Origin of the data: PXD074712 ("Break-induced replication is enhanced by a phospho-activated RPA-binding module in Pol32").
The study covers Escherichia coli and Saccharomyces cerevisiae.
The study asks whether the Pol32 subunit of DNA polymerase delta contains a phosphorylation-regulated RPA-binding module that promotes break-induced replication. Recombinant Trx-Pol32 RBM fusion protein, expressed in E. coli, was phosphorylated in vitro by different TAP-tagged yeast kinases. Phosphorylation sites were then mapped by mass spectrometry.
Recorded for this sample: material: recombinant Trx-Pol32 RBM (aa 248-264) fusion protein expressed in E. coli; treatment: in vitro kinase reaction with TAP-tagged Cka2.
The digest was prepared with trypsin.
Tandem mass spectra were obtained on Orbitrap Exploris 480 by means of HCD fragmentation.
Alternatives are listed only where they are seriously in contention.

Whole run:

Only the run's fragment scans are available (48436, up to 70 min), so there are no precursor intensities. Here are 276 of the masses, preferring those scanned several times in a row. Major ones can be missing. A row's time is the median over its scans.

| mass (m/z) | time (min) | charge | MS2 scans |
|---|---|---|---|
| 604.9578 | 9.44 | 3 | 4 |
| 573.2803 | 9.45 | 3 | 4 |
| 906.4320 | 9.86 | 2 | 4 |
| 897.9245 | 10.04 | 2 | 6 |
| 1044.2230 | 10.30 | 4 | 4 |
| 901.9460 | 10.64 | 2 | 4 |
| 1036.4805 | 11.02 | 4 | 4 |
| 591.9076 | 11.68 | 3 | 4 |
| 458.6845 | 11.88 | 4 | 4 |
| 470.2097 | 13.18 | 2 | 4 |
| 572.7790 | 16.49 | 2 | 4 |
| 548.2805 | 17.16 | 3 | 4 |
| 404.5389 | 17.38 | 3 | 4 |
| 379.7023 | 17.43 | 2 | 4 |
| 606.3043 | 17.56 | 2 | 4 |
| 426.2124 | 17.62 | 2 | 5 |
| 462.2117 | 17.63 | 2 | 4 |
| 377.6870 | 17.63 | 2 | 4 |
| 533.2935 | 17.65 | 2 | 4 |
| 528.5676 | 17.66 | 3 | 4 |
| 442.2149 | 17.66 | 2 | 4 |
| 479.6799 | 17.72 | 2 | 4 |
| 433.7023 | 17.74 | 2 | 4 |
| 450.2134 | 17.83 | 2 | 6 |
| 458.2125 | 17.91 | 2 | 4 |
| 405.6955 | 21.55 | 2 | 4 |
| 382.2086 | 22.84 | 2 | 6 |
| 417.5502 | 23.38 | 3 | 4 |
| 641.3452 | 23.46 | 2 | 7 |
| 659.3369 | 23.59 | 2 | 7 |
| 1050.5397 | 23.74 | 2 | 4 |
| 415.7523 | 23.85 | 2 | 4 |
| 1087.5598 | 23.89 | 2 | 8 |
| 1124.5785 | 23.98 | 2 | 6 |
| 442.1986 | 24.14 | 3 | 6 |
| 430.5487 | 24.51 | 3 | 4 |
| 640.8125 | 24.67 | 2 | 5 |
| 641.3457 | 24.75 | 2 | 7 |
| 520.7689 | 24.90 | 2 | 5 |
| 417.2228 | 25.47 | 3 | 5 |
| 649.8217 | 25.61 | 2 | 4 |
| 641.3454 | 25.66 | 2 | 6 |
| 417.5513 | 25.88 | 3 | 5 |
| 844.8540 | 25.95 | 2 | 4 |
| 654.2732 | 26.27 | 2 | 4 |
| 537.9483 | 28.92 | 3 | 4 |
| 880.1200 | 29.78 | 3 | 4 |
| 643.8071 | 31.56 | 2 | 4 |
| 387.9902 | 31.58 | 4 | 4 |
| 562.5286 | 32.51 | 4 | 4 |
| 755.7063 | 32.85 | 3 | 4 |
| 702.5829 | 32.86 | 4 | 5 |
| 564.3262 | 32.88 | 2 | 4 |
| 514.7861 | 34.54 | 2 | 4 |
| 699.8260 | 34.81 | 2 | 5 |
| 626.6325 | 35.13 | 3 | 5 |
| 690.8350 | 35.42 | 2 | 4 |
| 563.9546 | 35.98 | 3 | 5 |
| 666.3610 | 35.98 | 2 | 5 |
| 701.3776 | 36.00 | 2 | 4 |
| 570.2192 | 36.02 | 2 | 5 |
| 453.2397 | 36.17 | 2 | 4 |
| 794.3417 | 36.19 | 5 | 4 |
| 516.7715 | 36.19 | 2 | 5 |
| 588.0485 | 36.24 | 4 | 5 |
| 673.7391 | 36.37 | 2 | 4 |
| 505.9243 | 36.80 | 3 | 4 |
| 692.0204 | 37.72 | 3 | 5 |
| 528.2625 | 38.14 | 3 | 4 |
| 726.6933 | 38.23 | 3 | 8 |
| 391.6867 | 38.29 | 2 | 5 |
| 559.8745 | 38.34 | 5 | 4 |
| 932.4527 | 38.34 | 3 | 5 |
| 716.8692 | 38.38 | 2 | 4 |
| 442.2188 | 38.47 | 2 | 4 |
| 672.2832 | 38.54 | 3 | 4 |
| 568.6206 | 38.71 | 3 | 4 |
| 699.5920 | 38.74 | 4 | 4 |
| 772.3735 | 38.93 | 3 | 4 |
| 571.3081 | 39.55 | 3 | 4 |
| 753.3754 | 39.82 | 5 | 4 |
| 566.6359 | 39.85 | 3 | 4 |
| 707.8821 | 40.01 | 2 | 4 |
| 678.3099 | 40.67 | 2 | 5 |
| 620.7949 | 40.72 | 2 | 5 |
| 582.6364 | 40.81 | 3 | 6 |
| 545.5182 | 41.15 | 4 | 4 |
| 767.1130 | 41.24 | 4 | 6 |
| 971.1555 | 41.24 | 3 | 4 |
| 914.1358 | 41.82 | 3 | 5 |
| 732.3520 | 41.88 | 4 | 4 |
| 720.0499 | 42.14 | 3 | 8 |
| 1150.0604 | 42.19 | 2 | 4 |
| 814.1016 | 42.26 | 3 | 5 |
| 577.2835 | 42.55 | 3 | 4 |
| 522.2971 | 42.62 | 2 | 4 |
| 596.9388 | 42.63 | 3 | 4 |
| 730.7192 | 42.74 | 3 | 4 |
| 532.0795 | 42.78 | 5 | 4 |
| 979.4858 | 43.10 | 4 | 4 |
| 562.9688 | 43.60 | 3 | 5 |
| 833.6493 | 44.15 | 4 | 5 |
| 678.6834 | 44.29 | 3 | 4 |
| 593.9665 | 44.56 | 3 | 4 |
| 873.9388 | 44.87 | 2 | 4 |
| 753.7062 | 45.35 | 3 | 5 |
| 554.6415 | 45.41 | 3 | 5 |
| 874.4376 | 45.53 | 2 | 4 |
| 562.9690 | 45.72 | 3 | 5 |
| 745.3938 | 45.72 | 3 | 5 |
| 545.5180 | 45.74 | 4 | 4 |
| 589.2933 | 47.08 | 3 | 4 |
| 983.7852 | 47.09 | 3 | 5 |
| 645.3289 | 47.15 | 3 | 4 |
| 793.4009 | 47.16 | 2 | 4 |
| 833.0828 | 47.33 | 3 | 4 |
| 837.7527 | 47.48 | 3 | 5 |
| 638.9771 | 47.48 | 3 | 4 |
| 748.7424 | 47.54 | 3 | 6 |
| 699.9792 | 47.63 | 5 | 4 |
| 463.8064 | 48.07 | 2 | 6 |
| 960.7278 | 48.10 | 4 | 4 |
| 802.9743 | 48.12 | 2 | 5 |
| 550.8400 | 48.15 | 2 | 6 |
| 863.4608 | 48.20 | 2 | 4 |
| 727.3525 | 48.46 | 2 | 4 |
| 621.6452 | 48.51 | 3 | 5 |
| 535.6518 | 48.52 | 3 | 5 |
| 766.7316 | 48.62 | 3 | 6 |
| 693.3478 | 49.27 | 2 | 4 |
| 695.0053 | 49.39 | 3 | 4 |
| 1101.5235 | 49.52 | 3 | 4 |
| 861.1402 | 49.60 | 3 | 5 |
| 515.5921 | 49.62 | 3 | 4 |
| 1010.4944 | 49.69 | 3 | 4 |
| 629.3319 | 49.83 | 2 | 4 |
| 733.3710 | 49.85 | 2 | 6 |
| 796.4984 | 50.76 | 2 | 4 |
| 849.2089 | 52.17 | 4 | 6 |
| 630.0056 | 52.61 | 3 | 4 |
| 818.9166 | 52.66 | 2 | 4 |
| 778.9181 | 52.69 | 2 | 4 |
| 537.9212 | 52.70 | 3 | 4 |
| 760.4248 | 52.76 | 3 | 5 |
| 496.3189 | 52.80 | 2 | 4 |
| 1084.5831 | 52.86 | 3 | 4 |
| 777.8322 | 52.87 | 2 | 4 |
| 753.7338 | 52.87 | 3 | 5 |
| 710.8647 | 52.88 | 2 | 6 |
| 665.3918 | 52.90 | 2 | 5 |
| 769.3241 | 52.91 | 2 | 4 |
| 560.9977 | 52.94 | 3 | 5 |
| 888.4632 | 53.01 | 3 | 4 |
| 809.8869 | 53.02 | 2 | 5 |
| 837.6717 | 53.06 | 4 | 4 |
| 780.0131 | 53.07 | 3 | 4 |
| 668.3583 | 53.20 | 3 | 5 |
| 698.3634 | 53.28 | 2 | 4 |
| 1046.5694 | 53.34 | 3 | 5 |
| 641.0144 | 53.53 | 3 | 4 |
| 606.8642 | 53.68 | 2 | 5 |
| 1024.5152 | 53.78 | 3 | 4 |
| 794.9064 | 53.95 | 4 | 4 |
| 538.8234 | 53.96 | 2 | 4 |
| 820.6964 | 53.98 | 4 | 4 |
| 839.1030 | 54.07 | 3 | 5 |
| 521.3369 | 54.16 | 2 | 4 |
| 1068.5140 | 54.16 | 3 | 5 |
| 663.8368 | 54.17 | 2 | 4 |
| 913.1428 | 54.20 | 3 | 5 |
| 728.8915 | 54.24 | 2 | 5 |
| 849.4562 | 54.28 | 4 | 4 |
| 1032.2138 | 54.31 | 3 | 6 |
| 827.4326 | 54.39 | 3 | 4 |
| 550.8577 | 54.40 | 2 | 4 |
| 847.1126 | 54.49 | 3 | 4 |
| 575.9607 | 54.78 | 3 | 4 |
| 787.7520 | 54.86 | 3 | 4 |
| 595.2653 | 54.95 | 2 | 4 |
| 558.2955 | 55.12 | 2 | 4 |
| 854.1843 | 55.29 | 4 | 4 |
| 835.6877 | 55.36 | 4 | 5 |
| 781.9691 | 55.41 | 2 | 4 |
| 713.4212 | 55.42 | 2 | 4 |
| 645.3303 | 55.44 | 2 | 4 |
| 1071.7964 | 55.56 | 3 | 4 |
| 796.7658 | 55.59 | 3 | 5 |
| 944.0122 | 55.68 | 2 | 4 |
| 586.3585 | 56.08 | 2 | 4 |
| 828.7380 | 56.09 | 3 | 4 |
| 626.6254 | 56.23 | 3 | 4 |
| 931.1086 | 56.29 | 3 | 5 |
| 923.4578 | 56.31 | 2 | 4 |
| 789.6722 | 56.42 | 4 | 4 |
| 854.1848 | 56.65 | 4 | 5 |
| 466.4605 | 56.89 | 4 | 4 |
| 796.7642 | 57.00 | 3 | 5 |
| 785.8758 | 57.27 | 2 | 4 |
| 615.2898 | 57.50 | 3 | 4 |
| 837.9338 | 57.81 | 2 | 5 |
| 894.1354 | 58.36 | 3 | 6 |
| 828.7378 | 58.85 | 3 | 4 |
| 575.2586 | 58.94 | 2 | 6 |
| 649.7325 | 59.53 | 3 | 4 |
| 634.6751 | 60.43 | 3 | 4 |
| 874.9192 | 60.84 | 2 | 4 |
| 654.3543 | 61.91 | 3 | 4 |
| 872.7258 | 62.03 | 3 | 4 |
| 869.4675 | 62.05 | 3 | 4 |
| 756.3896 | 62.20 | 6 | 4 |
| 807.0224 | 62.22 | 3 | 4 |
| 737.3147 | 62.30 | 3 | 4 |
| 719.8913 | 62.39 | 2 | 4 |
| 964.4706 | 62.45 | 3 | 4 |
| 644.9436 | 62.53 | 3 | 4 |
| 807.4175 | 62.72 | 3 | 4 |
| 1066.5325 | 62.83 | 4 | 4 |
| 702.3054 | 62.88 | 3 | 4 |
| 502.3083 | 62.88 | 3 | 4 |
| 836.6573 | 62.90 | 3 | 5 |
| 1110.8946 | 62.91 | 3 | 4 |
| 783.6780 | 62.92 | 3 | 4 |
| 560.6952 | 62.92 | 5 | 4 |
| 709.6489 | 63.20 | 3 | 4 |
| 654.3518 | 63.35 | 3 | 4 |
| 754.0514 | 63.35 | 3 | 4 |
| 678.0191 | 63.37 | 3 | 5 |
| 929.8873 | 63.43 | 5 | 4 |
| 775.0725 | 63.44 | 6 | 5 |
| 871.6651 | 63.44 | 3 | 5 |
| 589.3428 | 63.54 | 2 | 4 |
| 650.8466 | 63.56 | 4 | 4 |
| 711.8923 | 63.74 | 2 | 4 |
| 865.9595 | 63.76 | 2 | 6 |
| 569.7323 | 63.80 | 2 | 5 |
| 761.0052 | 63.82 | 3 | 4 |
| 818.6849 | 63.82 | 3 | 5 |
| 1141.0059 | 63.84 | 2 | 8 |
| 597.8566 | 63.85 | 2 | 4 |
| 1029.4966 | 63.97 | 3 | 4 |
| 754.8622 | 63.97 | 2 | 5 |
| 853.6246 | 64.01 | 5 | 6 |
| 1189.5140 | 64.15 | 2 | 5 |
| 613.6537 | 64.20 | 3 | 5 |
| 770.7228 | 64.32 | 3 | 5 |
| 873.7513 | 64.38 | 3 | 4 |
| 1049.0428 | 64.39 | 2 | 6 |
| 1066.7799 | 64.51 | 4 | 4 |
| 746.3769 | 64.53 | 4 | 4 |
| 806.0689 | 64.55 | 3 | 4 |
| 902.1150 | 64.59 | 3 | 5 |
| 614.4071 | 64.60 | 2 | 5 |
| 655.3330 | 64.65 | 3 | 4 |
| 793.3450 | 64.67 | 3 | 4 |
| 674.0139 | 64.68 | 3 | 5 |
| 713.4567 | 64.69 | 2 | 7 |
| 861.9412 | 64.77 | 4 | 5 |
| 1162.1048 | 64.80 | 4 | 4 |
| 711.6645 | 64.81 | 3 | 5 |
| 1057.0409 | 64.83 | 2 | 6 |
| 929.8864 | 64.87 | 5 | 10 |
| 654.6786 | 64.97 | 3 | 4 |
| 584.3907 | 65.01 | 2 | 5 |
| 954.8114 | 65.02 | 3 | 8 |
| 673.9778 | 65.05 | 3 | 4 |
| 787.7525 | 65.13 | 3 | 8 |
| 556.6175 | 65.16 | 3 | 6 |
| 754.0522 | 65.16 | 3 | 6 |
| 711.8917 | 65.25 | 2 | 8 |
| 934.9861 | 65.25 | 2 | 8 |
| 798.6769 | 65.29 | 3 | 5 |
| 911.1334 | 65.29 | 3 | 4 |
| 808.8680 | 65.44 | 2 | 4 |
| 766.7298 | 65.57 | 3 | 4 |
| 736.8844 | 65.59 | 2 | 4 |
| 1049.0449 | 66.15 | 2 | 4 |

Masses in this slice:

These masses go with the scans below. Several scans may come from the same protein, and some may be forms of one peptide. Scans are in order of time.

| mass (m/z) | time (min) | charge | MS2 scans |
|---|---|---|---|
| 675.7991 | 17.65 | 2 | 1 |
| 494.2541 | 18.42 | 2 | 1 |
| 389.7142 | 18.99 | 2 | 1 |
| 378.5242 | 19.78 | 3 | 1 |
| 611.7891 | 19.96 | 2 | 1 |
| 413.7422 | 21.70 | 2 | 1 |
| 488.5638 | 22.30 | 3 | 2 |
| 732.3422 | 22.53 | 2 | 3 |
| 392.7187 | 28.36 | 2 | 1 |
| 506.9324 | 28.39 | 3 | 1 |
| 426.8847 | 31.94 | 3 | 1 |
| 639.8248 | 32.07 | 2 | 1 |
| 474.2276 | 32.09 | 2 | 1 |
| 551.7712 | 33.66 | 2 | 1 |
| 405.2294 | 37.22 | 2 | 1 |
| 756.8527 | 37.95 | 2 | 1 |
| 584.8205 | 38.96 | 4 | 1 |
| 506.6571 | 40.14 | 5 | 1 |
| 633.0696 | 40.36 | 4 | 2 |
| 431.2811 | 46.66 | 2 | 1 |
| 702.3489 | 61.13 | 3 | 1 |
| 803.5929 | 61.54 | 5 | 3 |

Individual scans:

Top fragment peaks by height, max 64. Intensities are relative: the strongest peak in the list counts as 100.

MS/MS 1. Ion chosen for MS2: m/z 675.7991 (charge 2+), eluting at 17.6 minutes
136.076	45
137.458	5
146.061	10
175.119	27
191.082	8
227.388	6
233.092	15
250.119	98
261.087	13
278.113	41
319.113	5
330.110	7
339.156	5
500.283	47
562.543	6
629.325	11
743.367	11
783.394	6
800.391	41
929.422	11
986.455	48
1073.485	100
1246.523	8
Marked peaks: 175.119 y1, 500.283 y4, 629.325 y5, 743.367 y6, 800.391 y7, 986.455 y9, 1073.485 y10, 278.113 b2, 261.087 b2-NH3, 250.119 a2, 136.076 imm(Y)
Proposed peptide: NYSGEGNEPVER, very strong
Protein: Bifunctional uridylyltransferase/uridylyl-removing enzyme (glnD, P27249)

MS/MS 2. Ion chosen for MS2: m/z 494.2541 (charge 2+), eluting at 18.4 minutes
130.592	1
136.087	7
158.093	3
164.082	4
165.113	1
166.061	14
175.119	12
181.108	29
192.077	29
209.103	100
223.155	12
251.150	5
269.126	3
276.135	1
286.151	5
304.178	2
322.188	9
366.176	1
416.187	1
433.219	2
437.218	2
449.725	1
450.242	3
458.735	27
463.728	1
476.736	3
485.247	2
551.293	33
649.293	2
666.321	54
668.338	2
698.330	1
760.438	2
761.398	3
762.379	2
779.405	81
Marked peaks: 175.119 y1, 450.242 y3, 551.293 y4, 666.321 y5, 779.405 y6, 458.735 y7^2+, 209.103 b2, 322.188 b3, 437.218 b4, 158.093 y1-NH3, 286.151 y2-NH3, 433.219 y3-NH3, 649.293 y5-NH3, 761.398 y6-H2O, 762.379 y6-NH3, 449.725 y7-H2O^2+, 304.178 b3-H2O, 181.108 a2, 485.247 precursor-H2O^2+, 223.155 HI-CO internal, 251.150 HI internal, 276.135 FQ internal, 366.176 HID internal
Proposed peptide: AHIDTFQR, very strong
Protein: Bifunctional uridylyltransferase/uridylyl-removing enzyme (glnD, P27249)

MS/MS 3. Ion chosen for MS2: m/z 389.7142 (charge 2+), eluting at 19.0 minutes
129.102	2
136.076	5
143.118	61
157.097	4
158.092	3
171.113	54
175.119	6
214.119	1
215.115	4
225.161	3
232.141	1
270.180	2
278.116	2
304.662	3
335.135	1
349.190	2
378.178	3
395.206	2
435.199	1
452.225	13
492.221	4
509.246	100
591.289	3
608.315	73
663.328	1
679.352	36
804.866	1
Marked peaks: 175.119 y1, 232.141 y2, 395.206 y3, 452.225 y4, 509.246 y5, 608.315 y6, 304.662 y6^2+, 679.352 y7, 171.113 b2, 270.180 b3, 158.092 y1-NH3, 215.115 y2-NH3, 378.178 y3-NH3, 435.199 y4-NH3, 492.221 y5-NH3, 591.289 y6-NH3, 143.118 a2, 129.102 VG-CO internal, 157.097 VG internal, 214.119 VGG internal, 278.116 GGY internal, 335.135 GGYG internal, 136.076 imm(Y)
Proposed peptide: VAVGGYGR, very strong
Protein: Bifunctional uridylyltransferase/uridylyl-removing enzyme (glnD, P27249)

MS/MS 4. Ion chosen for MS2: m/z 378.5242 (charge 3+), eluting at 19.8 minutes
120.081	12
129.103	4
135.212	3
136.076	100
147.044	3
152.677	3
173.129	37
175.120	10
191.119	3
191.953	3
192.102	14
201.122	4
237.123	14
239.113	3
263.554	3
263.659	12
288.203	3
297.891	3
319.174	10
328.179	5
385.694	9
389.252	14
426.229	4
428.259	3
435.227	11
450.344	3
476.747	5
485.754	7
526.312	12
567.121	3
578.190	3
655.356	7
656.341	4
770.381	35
Marked peaks: 175.120 y1, 288.203 y2, 389.252 y3, 526.312 y4, 263.659 y4^2+, 655.356 y5, 328.179 y5^2+, 770.381 y6, 385.694 y6^2+, 435.227 y7^2+, 485.754 y8^2+, 319.174 y5-H2O^2+, 476.747 y8-H2O^2+, 237.123 a2, 173.129 TV-CO internal, 201.122 TV internal, 239.113 HT internal, 136.076 imm(Y)
Proposed peptide: YTVDEHTIR, very strong
Protein: Bifunctional uridylyltransferase/uridylyl-removing enzyme (glnD, P27249)

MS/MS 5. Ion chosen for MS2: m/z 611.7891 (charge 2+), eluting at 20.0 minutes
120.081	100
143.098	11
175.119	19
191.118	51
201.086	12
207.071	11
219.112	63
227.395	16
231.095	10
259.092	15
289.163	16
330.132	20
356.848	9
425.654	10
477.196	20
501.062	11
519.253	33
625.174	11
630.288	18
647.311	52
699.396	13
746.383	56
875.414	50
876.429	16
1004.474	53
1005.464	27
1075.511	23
Marked peaks: 175.119 y1, 289.163 y2, 519.253 y4, 647.311 y5, 746.383 y6, 875.414 y7, 1004.474 y8, 1075.511 y9, 219.112 b2, 477.196 b4, 630.288 y5-NH3, 191.118 a2, 201.086 AE internal, 231.095 TE internal, 259.092 EE internal, 330.132 AEE internal, 120.081 imm(F)
Proposed peptide: FAEEVQTENR, very strong
Protein: Bifunctional uridylyltransferase/uridylyl-removing enzyme (glnD, P27249)

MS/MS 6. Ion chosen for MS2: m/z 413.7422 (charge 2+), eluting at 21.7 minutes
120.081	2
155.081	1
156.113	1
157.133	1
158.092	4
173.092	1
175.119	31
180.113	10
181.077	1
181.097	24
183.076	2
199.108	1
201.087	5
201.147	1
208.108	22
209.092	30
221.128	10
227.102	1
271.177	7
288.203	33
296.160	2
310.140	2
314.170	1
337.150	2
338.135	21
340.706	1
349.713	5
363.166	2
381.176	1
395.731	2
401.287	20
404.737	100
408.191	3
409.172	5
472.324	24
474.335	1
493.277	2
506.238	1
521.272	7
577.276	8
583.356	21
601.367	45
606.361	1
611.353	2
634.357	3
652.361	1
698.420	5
Marked peaks: 175.119 y1, 288.203 y2, 401.287 y3, 472.324 y4, 601.367 y5, 698.420 y6, 349.713 y6^2+, 652.361 b6, 158.092 y1-NH3, 271.177 y2-NH3, 583.356 y5-H2O, 340.706 y6-H2O^2+, 208.108 b2-H2O, 209.092 b2-NH3, 337.150 b3-H2O, 338.135 b3-NH3, 408.191 b4-H2O, 409.172 b4-NH3, 521.272 b5-H2O, 634.357 b6-H2O, 404.737 precursor-H2O^2+, 173.092 EA-CO internal, 183.076 EA-H2O internal, 199.108 PE-CO internal, 201.087 EA internal, 227.102 PE internal, 296.160 EAI-H2O internal, 314.170 EAI internal
Proposed peptide: QPEAILR, very strong
Protein: Bifunctional uridylyltransferase/uridylyl-removing enzyme (glnD, P27249)

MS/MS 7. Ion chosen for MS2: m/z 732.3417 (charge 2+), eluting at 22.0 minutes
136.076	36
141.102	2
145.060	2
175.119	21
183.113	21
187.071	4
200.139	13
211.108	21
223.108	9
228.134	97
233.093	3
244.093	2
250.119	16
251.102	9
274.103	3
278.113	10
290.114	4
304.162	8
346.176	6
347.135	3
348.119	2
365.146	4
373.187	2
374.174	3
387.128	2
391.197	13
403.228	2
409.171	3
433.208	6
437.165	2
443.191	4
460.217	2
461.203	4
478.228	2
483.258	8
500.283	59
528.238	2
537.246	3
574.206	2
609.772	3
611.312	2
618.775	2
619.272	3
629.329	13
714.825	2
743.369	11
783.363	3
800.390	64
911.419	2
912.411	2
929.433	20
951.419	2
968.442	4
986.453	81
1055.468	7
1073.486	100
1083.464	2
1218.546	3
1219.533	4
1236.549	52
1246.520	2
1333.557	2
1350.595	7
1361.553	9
Compared with scan 1, this peptide measures about 113.09 Da heavier. Recurring here: that scan's y1, y4, y5, y6, y7, y9 and y10. Shifted by that mass: that scan's b2 to 391.197 (b3 here).
Marked peaks: 175.119 y1, 304.162 y2, 403.228 y3, 500.283 y4, 629.329 y5, 743.369 y6, 800.390 y7, 929.433 y8, 986.453 y9, 1073.486 y10, 537.246 y10^2+, 1236.549 y11, 618.775 y11^2+, 1350.595 y12, 228.134 b2, 391.197 b3, 478.228 b4, 483.258 y4-NH3, 611.312 y5-H2O, 783.363 y7-NH3, 911.419 y8-H2O, 912.411 y8-NH3, 968.442 y9-H2O, 1055.468 y10-H2O, 528.238 y10-H2O^2+, 1218.546 y11-H2O, 1219.533 y11-NH3, 609.772 y11-H2O^2+, 1333.557 y12-NH3, 211.108 b2-NH3, 373.187 b3-H2O, 374.174 b3-NH3, 460.217 b4-H2O, 461.203 b4-NH3, 200.139 a2, 145.060 SG internal, 187.071 GE internal, 223.108 YS-CO internal, 233.093 YS-H2O internal, 244.093 NE internal, 250.119 NY-CO internal, 251.102 YS internal, 274.103 SGE internal, 278.113 NY internal, 347.135 NYS-H2O internal, 365.146 NYS internal, 437.165 YSGE internal, 136.076 imm(Y), 619.272 y11^2+ iso1
Proposed peptide: LNYSGEGNEPVER, very strong
Protein: Bifunctional uridylyltransferase/uridylyl-removing enzyme (glnD, P27249)

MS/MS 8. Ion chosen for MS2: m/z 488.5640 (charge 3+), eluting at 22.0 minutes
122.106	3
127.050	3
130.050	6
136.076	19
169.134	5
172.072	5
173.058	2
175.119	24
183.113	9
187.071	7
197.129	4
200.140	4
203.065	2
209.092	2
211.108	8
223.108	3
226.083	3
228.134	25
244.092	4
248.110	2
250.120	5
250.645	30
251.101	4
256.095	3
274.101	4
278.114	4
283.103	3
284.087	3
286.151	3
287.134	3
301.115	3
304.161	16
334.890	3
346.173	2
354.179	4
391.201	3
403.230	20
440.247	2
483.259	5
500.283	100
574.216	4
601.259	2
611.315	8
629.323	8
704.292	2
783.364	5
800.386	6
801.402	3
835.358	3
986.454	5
Same neutral mass as scan 7, at another charge and at about the same time. Recurring here: that scan's b3, y1, y2, y3, y4, y5, y7 and y9.
Marked peaks: 175.119 y1, 304.161 y2, 403.230 y3, 500.283 y4, 250.645 y4^2+, 629.323 y5, 800.386 y7, 986.454 y9, 228.134 b2, 391.201 b3, 835.358 b8, 286.151 y2-H2O, 287.134 y2-NH3, 483.259 y4-NH3, 611.315 y5-H2O, 783.364 y7-NH3, 211.108 b2-NH3, 704.292 b7-NH3, 200.140 a2, 169.134 PV-CO internal, 172.072 GN internal, 187.071 GE internal, 197.129 PV internal, 223.108 YS-CO internal, 226.083 NE-H2O internal, 244.092 NE internal, 250.120 NY-CO internal, 251.101 YS internal, 274.101 SGE internal, 278.114 NY internal, 283.103 EGN-H2O internal, 301.115 EGN internal, 136.076 imm(Y)
Proposed peptide: LNYSGEGNEPVER, very strong
Protein: Bifunctional uridylyltransferase/uridylyl-removing enzyme (glnD, P27249)

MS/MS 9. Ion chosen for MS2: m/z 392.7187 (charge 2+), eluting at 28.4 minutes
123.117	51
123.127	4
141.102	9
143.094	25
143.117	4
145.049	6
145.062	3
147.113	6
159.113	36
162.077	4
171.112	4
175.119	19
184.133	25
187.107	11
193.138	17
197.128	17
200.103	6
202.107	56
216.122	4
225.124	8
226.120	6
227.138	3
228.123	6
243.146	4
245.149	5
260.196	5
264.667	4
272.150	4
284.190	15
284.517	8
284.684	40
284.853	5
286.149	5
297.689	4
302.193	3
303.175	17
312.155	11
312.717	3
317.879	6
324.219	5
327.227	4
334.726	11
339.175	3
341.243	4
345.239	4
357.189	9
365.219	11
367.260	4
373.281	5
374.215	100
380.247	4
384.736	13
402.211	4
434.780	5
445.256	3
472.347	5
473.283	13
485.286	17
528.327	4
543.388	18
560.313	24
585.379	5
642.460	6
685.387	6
Marked peaks: 175.119 y1, 303.175 y2, 374.215 y3, 473.283 y4, 560.313 y5, 225.124 b2, 312.155 b3, 286.149 y2-NH3, 357.189 y3-NH3, 272.150 y5-NH3^2+, 197.128 a2
Proposed peptide: (-17.03)-QLSVAQR, very strong
Protein: Bifunctional uridylyltransferase/uridylyl-removing enzyme (glnD, P27249)

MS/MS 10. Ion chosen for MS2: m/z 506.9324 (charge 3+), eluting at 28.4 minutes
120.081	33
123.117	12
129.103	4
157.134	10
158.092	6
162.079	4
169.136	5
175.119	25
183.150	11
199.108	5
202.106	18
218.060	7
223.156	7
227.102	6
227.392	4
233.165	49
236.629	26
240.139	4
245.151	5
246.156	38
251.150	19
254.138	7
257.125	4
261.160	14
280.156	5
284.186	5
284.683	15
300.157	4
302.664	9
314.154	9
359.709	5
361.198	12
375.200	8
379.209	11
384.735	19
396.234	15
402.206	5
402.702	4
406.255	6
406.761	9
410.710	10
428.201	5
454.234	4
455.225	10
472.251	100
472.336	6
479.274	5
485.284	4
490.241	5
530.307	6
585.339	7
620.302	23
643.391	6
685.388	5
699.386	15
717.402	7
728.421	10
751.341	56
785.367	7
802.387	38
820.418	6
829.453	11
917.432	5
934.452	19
Marked peaks: 175.119 y1, 246.156 y2, 375.200 y3, 472.251 y4, 236.629 y4^2+, 585.339 y5, 699.386 y6, 802.387 y7, 251.150 b2, 379.209 b3, 254.138 b4^2+, 302.664 b5^2+, 717.402 b6, 820.418 b7, 410.710 b7^2+, 934.452 b8, 158.092 y1-NH3, 454.234 y4-H2O, 455.225 y4-NH3, 785.367 y7-NH3, 361.198 b3-H2O, 490.241 b4-NH3, 917.432 b8-NH3, 223.156 a2, 199.108 PE-CO internal, 218.060 CN internal, 227.102 PE internal, 257.125 QQ internal, 314.154 PLC internal
Proposed peptide: HLQQPLCNIPEAR, very strong
Protein: Bifunctional uridylyltransferase/uridylyl-removing enzyme (glnD, P27249)

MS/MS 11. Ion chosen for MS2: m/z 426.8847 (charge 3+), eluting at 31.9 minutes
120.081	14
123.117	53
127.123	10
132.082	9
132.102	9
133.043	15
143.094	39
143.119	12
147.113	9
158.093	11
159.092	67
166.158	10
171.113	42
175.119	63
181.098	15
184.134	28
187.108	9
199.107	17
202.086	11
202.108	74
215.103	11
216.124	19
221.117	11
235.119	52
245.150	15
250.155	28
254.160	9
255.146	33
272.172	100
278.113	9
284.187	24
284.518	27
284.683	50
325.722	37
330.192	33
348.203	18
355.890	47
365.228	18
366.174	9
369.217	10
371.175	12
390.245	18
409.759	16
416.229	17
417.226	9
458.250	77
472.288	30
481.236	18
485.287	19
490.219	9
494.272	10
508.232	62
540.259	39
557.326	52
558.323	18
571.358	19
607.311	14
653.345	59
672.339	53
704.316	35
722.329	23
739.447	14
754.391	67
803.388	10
Marked peaks: 175.119 y1, 272.172 y2, 458.250 y3, 235.119 b2, 348.203 b3, 508.232 b4, 722.329 b6, 158.093 y1-NH3, 254.160 y2-H2O, 255.146 y2-NH3, 221.117 y3-NH3^2+, 754.391 y6-NH3, 330.192 b3-H2O, 490.219 b4-H2O, 704.316 b6-H2O, 803.388 b7-H2O, 187.108 VD-CO internal, 215.103 VD internal, 371.175 PLC(+57.02) internal, 133.043 imm(C(cam)), 159.092 imm(W)
Proposed peptide: HPLC(+57.02)VDVWPR, very strong
Protein: Bifunctional uridylyltransferase/uridylyl-removing enzyme (glnD, P27249)

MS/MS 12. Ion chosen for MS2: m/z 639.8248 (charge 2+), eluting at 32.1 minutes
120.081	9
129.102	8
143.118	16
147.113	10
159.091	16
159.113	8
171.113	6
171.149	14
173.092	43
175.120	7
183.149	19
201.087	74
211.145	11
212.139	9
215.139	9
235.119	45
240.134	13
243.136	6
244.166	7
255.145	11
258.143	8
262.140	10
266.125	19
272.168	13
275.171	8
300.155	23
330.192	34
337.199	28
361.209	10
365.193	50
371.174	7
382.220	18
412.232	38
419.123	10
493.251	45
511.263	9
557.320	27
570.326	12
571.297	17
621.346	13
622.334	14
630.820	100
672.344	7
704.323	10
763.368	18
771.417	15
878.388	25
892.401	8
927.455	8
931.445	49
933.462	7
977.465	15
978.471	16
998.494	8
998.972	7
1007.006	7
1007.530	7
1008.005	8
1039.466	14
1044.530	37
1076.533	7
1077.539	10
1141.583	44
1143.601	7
Same neutral mass as scan 11, at another charge and at about the same time. Shared peaks include scan 11's b2, y1 and y2.
Marked peaks: 175.120 y1, 272.168 y2, 557.320 y4, 672.344 y5, 771.417 y6, 931.445 y7, 1044.530 y8, 1141.583 y9, 571.297 y9^2+, 235.119 b2, 255.145 y2-NH3, 330.192 b3-H2O, 704.323 b6-H2O, 630.820 precursor-H2O^2+, 371.174 PLC(+57.02) internal, 159.091 imm(W)
Proposed peptide: HPLC(+57.02)VDVWPR, very strong
Protein: Bifunctional uridylyltransferase/uridylyl-removing enzyme (glnD, P27249)

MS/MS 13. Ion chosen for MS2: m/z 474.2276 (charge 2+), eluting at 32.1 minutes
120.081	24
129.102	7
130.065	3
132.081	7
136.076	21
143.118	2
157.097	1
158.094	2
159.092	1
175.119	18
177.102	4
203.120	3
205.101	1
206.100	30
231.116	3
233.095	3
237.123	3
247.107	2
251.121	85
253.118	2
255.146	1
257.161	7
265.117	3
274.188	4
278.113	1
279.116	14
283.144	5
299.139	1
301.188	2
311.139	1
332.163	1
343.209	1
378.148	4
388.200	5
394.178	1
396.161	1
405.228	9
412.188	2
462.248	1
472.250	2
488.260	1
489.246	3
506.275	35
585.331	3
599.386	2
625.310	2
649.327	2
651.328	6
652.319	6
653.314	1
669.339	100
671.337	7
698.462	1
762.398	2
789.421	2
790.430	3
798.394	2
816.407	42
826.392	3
Marked peaks: 175.119 y1, 274.188 y2, 405.228 y3, 506.275 y4, 669.339 y5, 816.407 y6, 279.116 b2, 158.094 y1-NH3, 257.161 y2-NH3, 388.200 y3-NH3, 488.260 y4-H2O, 489.246 y4-NH3, 651.328 y5-H2O, 652.319 y5-NH3, 798.394 y6-H2O, 251.121 a2, 203.120 MV-CO internal, 205.101 TM-CO internal, 231.116 MV internal, 233.095 TM internal, 237.123 YT-CO internal, 247.107 YT-H2O internal, 265.117 YT internal, 283.144 FY-CO internal, 311.139 FY internal, 332.163 TMV internal, 378.148 YTM-H2O internal, 394.178 FYT-H2O internal, 396.161 YTM internal, 412.188 FYT internal, 120.081 imm(F), 136.076 imm(Y)
Proposed peptide: MFYTMVR, very strong
Protein: a variant or close relative of Bifunctional uridylyltransferase/uridylyl-removing enzyme (glnD, P27249)
Probably co-isolated: GVGFLEAPR (2+), giving 157.097 b2, 343.209 y3, 472.250 y4, 585.331 y5, 789.421 y7

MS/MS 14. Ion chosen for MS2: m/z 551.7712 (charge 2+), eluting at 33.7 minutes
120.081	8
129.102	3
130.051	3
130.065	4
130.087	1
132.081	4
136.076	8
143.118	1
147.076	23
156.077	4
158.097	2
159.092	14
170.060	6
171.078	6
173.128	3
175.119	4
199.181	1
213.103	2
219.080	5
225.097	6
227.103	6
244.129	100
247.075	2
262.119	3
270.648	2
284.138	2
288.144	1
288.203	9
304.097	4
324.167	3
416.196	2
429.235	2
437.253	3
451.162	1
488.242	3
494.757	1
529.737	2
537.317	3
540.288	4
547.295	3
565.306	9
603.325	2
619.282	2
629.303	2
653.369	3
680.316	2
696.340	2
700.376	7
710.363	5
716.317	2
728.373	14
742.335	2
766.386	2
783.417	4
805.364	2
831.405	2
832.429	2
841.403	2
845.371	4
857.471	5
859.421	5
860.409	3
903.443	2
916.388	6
Marked peaks: 147.076 y1, 244.129 y2, 225.097 b2, 324.167 b3, 437.253 b4, 565.306 b6, 728.373 b7, 859.421 b8, 130.051 y1-NH3, 227.103 y2-NH3, 547.295 b6-H2O, 710.363 b7-H2O, 841.403 b8-H2O, 537.317 a6, 700.376 a7, 136.076 imm(Y)
Proposed peptide: HSVLGAYMPQ, very strong
Protein: Bifunctional uridylyltransferase/uridylyl-removing enzyme (glnD, P27249)

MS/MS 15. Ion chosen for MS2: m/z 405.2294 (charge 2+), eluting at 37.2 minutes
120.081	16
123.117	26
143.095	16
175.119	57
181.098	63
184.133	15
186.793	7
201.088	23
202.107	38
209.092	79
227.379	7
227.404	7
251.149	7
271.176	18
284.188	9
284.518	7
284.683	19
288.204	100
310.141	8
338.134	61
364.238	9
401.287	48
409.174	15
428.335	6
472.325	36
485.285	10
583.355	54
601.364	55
Against scan 6, this peptide measures about 17.03 Da lighter. Recurring here: that scan's y1, y2, y3, y4 and y5.
Marked peaks: 175.119 y1, 288.204 y2, 401.287 y3, 472.325 y4, 601.364 y5, 209.092 b2, 338.134 b3, 409.174 b4, 271.176 y2-NH3, 583.355 y5-H2O, 181.098 a2, 310.141 a3, 201.088 EA internal
Proposed peptide: (-17.03)-QPEAILR, very strong
Protein: Bifunctional uridylyltransferase/uridylyl-removing enzyme (glnD, P27249)

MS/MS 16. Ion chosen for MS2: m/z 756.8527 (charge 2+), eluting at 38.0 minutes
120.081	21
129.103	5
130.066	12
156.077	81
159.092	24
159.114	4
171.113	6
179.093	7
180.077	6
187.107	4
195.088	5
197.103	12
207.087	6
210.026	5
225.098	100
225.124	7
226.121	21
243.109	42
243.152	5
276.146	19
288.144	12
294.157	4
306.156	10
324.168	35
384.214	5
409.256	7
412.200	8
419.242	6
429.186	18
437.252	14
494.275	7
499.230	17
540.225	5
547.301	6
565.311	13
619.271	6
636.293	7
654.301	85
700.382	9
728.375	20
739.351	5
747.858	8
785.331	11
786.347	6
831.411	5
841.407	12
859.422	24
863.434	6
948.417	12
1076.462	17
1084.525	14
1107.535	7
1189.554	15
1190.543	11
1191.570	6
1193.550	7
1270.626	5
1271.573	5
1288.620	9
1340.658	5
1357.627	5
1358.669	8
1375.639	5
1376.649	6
Relative to scan 14, the neutral mass is about 410.16 Da heavier. Recurring here: scan 14's b2, b3, b4, b6, b7 and b8. Shifted by that mass: that scan's y2 to 654.301 (y5 here).
Marked peaks: 156.077 y1, 243.109 y2, 429.186 y3, 654.301 y5, 785.331 y6, 948.417 y7, 1076.462 y9, 1189.554 y10, 1288.620 y11, 1375.639 y12, 225.098 b2, 324.168 b3, 437.252 b4, 494.275 b5, 565.311 b6, 728.375 b7, 859.422 b8, 1084.525 b10, 1270.626 b11, 1357.627 b12, 540.225 y4-NH3, 636.293 y5-H2O, 1271.573 y11-NH3, 207.087 b2-H2O, 306.156 b3-H2O, 419.242 b4-H2O, 547.301 b6-H2O, 841.407 b8-H2O, 197.103 a2, 409.256 a4, 700.382 a7, 747.858 precursor-H2O^2+, 159.114 SV-CO internal, 171.113 LG internal, 187.107 SV internal, 226.121 PQ internal, 412.200 PQW internal, 499.230 PQWS internal, 159.092 imm(W), 1376.649 y12 iso1
Proposed peptide: HSVLGAYMPQWSH, very strong
Protein: Bifunctional uridylyltransferase/uridylyl-removing enzyme (glnD, P27249)

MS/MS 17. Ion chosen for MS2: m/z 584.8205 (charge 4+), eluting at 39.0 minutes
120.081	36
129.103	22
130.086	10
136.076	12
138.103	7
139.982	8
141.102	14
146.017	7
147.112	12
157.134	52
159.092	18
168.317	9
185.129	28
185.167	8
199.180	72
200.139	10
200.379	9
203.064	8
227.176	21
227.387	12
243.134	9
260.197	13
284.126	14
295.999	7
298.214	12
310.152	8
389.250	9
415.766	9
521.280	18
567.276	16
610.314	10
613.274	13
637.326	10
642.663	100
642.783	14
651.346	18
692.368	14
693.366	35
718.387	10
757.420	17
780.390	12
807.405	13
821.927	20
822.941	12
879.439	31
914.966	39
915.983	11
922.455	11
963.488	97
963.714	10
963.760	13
Marked peaks: 692.368 y5, 807.405 y6, 693.366 y11^2+, 757.420 y12^2+, 821.927 y13^2+, 879.439 y14^2+, 914.966 y15^2+, 610.314 y15^3+, 963.488 y16^2+, 642.663 y16^3+, 227.176 b2, 298.214 b3, 822.941 b15^2+, 199.180 a2, 157.134 LA-CO internal, 185.129 LA internal, 284.126 PAD internal, 120.081 imm(F)
Proposed peptide: ILALPADEKPRPIDDEFQLR, very strong
Protein: Bifunctional uridylyltransferase/uridylyl-removing enzyme (glnD, P27249)

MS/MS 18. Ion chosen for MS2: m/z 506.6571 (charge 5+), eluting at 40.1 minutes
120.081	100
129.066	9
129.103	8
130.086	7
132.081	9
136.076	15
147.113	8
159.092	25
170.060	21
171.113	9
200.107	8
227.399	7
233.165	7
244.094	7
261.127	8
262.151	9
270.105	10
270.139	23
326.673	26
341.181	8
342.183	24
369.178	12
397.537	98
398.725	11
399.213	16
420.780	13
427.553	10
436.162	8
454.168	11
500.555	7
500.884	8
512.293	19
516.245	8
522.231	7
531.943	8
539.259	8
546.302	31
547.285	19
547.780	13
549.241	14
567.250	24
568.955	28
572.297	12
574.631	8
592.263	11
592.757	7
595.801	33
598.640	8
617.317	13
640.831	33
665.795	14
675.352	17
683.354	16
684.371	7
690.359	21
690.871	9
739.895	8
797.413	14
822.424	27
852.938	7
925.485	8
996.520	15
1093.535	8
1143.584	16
Marked peaks: 262.151 y2, 546.302 y5, 683.354 y6, 342.183 y6^2+, 398.725 y7^2+, 925.485 y8, 996.520 y9, 1143.584 y10, 572.297 y10^2+, 640.831 y11^2+, 427.553 y11^3+, 690.359 y12^2+, 739.895 y13^2+, 797.413 y14^2+, 531.943 y14^3+, 574.631 y15^3+, 617.317 y17^3+, 454.168 b5, 567.250 b6, 369.178 b8^2+, 852.938 y15-NH3^2+, 436.162 b5-H2O, 549.241 b6-H2O, 539.259 a6, 129.066 GA internal, 171.113 LG internal, 244.094 QD internal, 120.081 imm(F)
Proposed peptide: GGDHSILGAQDVVHFAELHGLNSR, very strong
Protein: Bifunctional uridylyltransferase/uridylyl-removing enzyme (glnD, P27249)

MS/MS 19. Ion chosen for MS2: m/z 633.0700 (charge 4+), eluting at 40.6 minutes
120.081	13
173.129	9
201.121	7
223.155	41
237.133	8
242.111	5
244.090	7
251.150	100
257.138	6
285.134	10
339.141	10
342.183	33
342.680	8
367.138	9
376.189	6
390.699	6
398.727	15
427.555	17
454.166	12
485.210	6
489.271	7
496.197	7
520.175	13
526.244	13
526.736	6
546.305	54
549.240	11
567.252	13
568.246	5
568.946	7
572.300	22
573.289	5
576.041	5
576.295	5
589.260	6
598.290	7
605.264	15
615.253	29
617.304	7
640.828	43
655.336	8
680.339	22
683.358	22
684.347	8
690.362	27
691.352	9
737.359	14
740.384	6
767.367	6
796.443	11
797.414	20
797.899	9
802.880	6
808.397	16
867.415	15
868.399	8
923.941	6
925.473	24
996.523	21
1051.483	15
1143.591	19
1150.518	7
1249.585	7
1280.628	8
Same neutral mass as scan 18, in a different charge state and at about the same time. Recurring here: scan 18's y9, y10, y10^2+, y11^2+, y11^3+, y12^2+, y14^2+ and y17^3+.
Marked peaks: 376.189 y3, 489.271 y4, 546.305 y5, 683.358 y6, 342.183 y6^2+, 796.443 y7, 398.727 y7^2+, 925.473 y8, 996.523 y9, 1143.591 y10, 572.300 y10^2+, 1280.628 y11, 640.828 y11^2+, 427.555 y11^3+, 690.362 y12^2+, 797.414 y14^2+, 617.304 y17^3+, 367.138 b4, 454.166 b5, 567.252 b6, 680.339 b7, 737.359 b8, 808.397 b9, 1051.483 b11, 526.244 b11^2+, 767.367 b15^2+, 802.880 b16^2+, 867.415 b17^2+, 923.941 b18^2+, 549.240 b6-H2O, 339.141 a4, 223.155 LH-CO internal, 237.133 VH internal, 251.150 LH internal, 257.138 HF-CO internal, 285.134 HF internal, 120.081 imm(F)
Proposed peptide: GGDHSILGAQDVVHFAELHGLNSR, very strong
Protein: Bifunctional uridylyltransferase/uridylyl-removing enzyme (glnD, P27249)

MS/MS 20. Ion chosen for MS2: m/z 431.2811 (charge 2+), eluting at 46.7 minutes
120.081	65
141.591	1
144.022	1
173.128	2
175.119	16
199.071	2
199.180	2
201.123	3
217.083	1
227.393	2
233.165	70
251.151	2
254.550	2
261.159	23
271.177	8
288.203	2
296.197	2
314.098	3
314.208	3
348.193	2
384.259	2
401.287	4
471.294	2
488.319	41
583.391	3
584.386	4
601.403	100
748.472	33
Marked peaks: 175.119 y1, 288.203 y2, 401.287 y3, 488.319 y4, 601.403 y5, 748.472 y6, 261.159 b2, 271.177 y2-NH3, 384.259 y3-NH3, 471.294 y4-NH3, 583.391 y5-H2O, 233.165 a2, 173.128 LS-CO internal, 201.123 LS internal, 296.197 LSI-H2O internal, 314.208 LSI internal, 348.193 FLS internal, 120.081 imm(F)
Proposed peptide: LFLSILR, very strong
Protein: Bifunctional uridylyltransferase/uridylyl-removing enzyme (glnD, P27249) (or a close relative)

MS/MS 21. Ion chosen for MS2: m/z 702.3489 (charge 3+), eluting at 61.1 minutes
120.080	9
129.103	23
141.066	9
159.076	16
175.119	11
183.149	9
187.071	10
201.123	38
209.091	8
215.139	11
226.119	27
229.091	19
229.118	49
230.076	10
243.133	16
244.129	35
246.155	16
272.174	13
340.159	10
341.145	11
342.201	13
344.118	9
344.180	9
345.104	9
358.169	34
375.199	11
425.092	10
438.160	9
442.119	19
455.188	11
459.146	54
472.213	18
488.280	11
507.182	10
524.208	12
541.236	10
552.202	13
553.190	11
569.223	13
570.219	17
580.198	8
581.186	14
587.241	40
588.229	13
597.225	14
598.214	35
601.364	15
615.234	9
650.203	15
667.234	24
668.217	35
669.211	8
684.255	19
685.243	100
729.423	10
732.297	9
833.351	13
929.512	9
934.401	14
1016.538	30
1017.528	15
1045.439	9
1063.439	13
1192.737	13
Marked peaks: 175.119 y1, 246.155 y2, 375.199 y3, 488.280 y4, 601.364 y5, 729.423 y6, 929.512 y8, 1016.538 y9, 472.213 b4, 358.169 y3-NH3, 272.174 a2, 120.080 imm(F)
Proposed peptide: WLGDAFDNGISAEQLIEAR, very strong
Protein: Bifunctional uridylyltransferase/uridylyl-removing enzyme (glnD, P27249)

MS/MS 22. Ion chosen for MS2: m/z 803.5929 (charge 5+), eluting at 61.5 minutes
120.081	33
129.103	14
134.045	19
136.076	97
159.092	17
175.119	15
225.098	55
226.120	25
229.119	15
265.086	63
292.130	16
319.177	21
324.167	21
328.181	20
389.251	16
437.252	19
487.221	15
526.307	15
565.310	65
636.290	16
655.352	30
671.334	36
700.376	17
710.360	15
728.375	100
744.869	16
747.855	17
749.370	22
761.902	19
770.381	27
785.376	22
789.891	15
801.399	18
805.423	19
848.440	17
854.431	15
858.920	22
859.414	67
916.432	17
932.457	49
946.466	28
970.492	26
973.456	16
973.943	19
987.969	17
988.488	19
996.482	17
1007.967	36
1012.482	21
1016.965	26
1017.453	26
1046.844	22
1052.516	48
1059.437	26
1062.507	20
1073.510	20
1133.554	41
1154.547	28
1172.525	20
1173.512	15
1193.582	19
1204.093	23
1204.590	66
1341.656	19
Relative to scan 16, this peptide measures about 2501.24 Da heavier. Recurring here: that scan's b2, b3, b4, b6, b7 and b8.
Marked peaks: 175.119 y1, 389.251 y3, 526.307 y4, 655.352 y5, 328.181 y5^2+, 770.381 y6, 970.492 y8, 1133.554 y9, 1204.590 y10, 1341.656 y11, 671.334 y11^2+, 744.869 y12^2+, 801.399 y13^2+, 858.920 y14^2+, 932.457 y15^2+, 996.482 y16^2+, 1154.547 y19^2+, 1204.093 y20^2+, 1052.516 y26^3+, 225.098 b2, 324.167 b3, 437.252 b4, 565.310 b6, 728.375 b7, 859.414 b8, 747.855 b13^2+, 946.466 b17^2+, 319.177 y5-H2O^2+, 987.969 y16-NH3^2+, 710.360 b7-H2O, 700.376 a7, 226.120 PQ internal, 229.119 DL internal, 292.130 GAY internal, 636.290 PQWSH internal, 749.370 PQWSHI internal, 120.081 imm(F), 136.076 imm(Y), 159.092 imm(W)
Proposed peptide: HSVLGAYMPQWSHIVGQMQFDLFHAYTVDEHTIR, very strong
Protein: Bifunctional uridylyltransferase/uridylyl-removing enzyme (glnD, P27249)

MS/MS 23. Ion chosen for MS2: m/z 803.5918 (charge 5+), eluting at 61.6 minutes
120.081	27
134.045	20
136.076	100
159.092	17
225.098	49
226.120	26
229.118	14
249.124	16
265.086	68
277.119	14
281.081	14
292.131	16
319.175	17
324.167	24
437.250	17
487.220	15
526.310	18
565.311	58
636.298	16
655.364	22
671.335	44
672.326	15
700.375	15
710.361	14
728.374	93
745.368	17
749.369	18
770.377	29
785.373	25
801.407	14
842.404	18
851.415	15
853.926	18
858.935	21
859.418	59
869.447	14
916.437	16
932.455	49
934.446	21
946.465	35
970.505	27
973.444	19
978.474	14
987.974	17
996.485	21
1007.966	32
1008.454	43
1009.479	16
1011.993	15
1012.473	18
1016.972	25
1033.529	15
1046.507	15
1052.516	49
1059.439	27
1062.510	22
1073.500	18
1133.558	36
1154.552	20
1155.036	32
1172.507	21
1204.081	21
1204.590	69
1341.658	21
The same precursor as scan 22 and at about the same time. Shared peaks include scan 22's y11^2+, y13^2+, y14^2+, y15^2+, y16^2+, y19^2+, y20^2+ and y26^3+.
Marked peaks: 526.310 y4, 655.364 y5, 770.377 y6, 869.447 y7, 970.505 y8, 1133.558 y9, 1204.590 y10, 1341.658 y11, 671.335 y11^2+, 801.407 y13^2+, 858.935 y14^2+, 932.455 y15^2+, 996.485 y16^2+, 1154.552 y19^2+, 1204.081 y20^2+, 1052.516 y26^3+, 225.098 b2, 324.167 b3, 437.250 b4, 565.311 b6, 728.374 b7, 859.418 b8, 853.926 b15^2+, 946.465 b17^2+, 1011.993 b18^2+, 319.175 y5-H2O^2+, 987.974 y16-NH3^2+, 710.361 b7-H2O, 700.375 a7, 226.120 PQ internal, 229.118 DL internal, 292.131 GAY internal, 749.369 PQWSHI internal, 120.081 imm(F), 136.076 imm(Y), 159.092 imm(W)
Proposed peptide: HSVLGAYMPQWSHIVGQMQFDLFHAYTVDEHTIR, very strong
Protein: Bifunctional uridylyltransferase/uridylyl-removing enzyme (glnD, P27249)

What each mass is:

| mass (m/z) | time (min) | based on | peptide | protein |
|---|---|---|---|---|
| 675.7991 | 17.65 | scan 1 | NYSGEGNEPVER | glnD |
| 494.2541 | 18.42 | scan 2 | AHIDTFQR | glnD |
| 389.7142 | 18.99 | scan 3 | VAVGGYGR | glnD |
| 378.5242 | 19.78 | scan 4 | YTVDEHTIR | glnD |
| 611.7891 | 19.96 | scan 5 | FAEEVQTENR | glnD |
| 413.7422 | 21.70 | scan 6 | QPEAILR | glnD |
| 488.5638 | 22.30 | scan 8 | LNYSGEGNEPVER | glnD |
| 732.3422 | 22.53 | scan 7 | LNYSGEGNEPVER | glnD |
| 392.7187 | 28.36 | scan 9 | (-17.03)-QLSVAQR | glnD |
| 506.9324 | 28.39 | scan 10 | HLQQPLCNIPEAR | glnD |
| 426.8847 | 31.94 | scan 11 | HPLC(+57.02)VDVWPR | glnD |
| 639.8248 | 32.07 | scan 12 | HPLC(+57.02)VDVWPR | glnD |
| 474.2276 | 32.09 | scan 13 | MFYTMVR | a variant or close relative of glnD |
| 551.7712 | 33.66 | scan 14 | HSVLGAYMPQ | glnD |
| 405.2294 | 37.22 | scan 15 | (-17.03)-QPEAILR | glnD |
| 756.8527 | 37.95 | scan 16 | HSVLGAYMPQWSH | glnD |
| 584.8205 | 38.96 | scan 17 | ILALPADEKPRPIDDEFQLR | glnD |
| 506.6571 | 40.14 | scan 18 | GGDHSILGAQDVVHFAELHGLNSR | glnD |
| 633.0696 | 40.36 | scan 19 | GGDHSILGAQDVVHFAELHGLNSR | glnD |
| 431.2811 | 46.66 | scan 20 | LFLSILR | glnD (or a close relative) |
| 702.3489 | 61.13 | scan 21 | WLGDAFDNGISAEQLIEAR | glnD |
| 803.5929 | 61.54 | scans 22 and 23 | HSVLGAYMPQWSHIVGQMQFDLFHAYTVDEHTIR | glnD |

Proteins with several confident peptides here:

- Scans 1, 2, 3, 4, 5, 6, 7, 8, 9, 10, 11, 12, 13, 14, 15, 16, 17, 18, 19, 20, 21, 22 and 23: 18 peptides of Bifunctional uridylyltransferase/uridylyl-removing enzyme (glnD, P27249) or of its close relatives.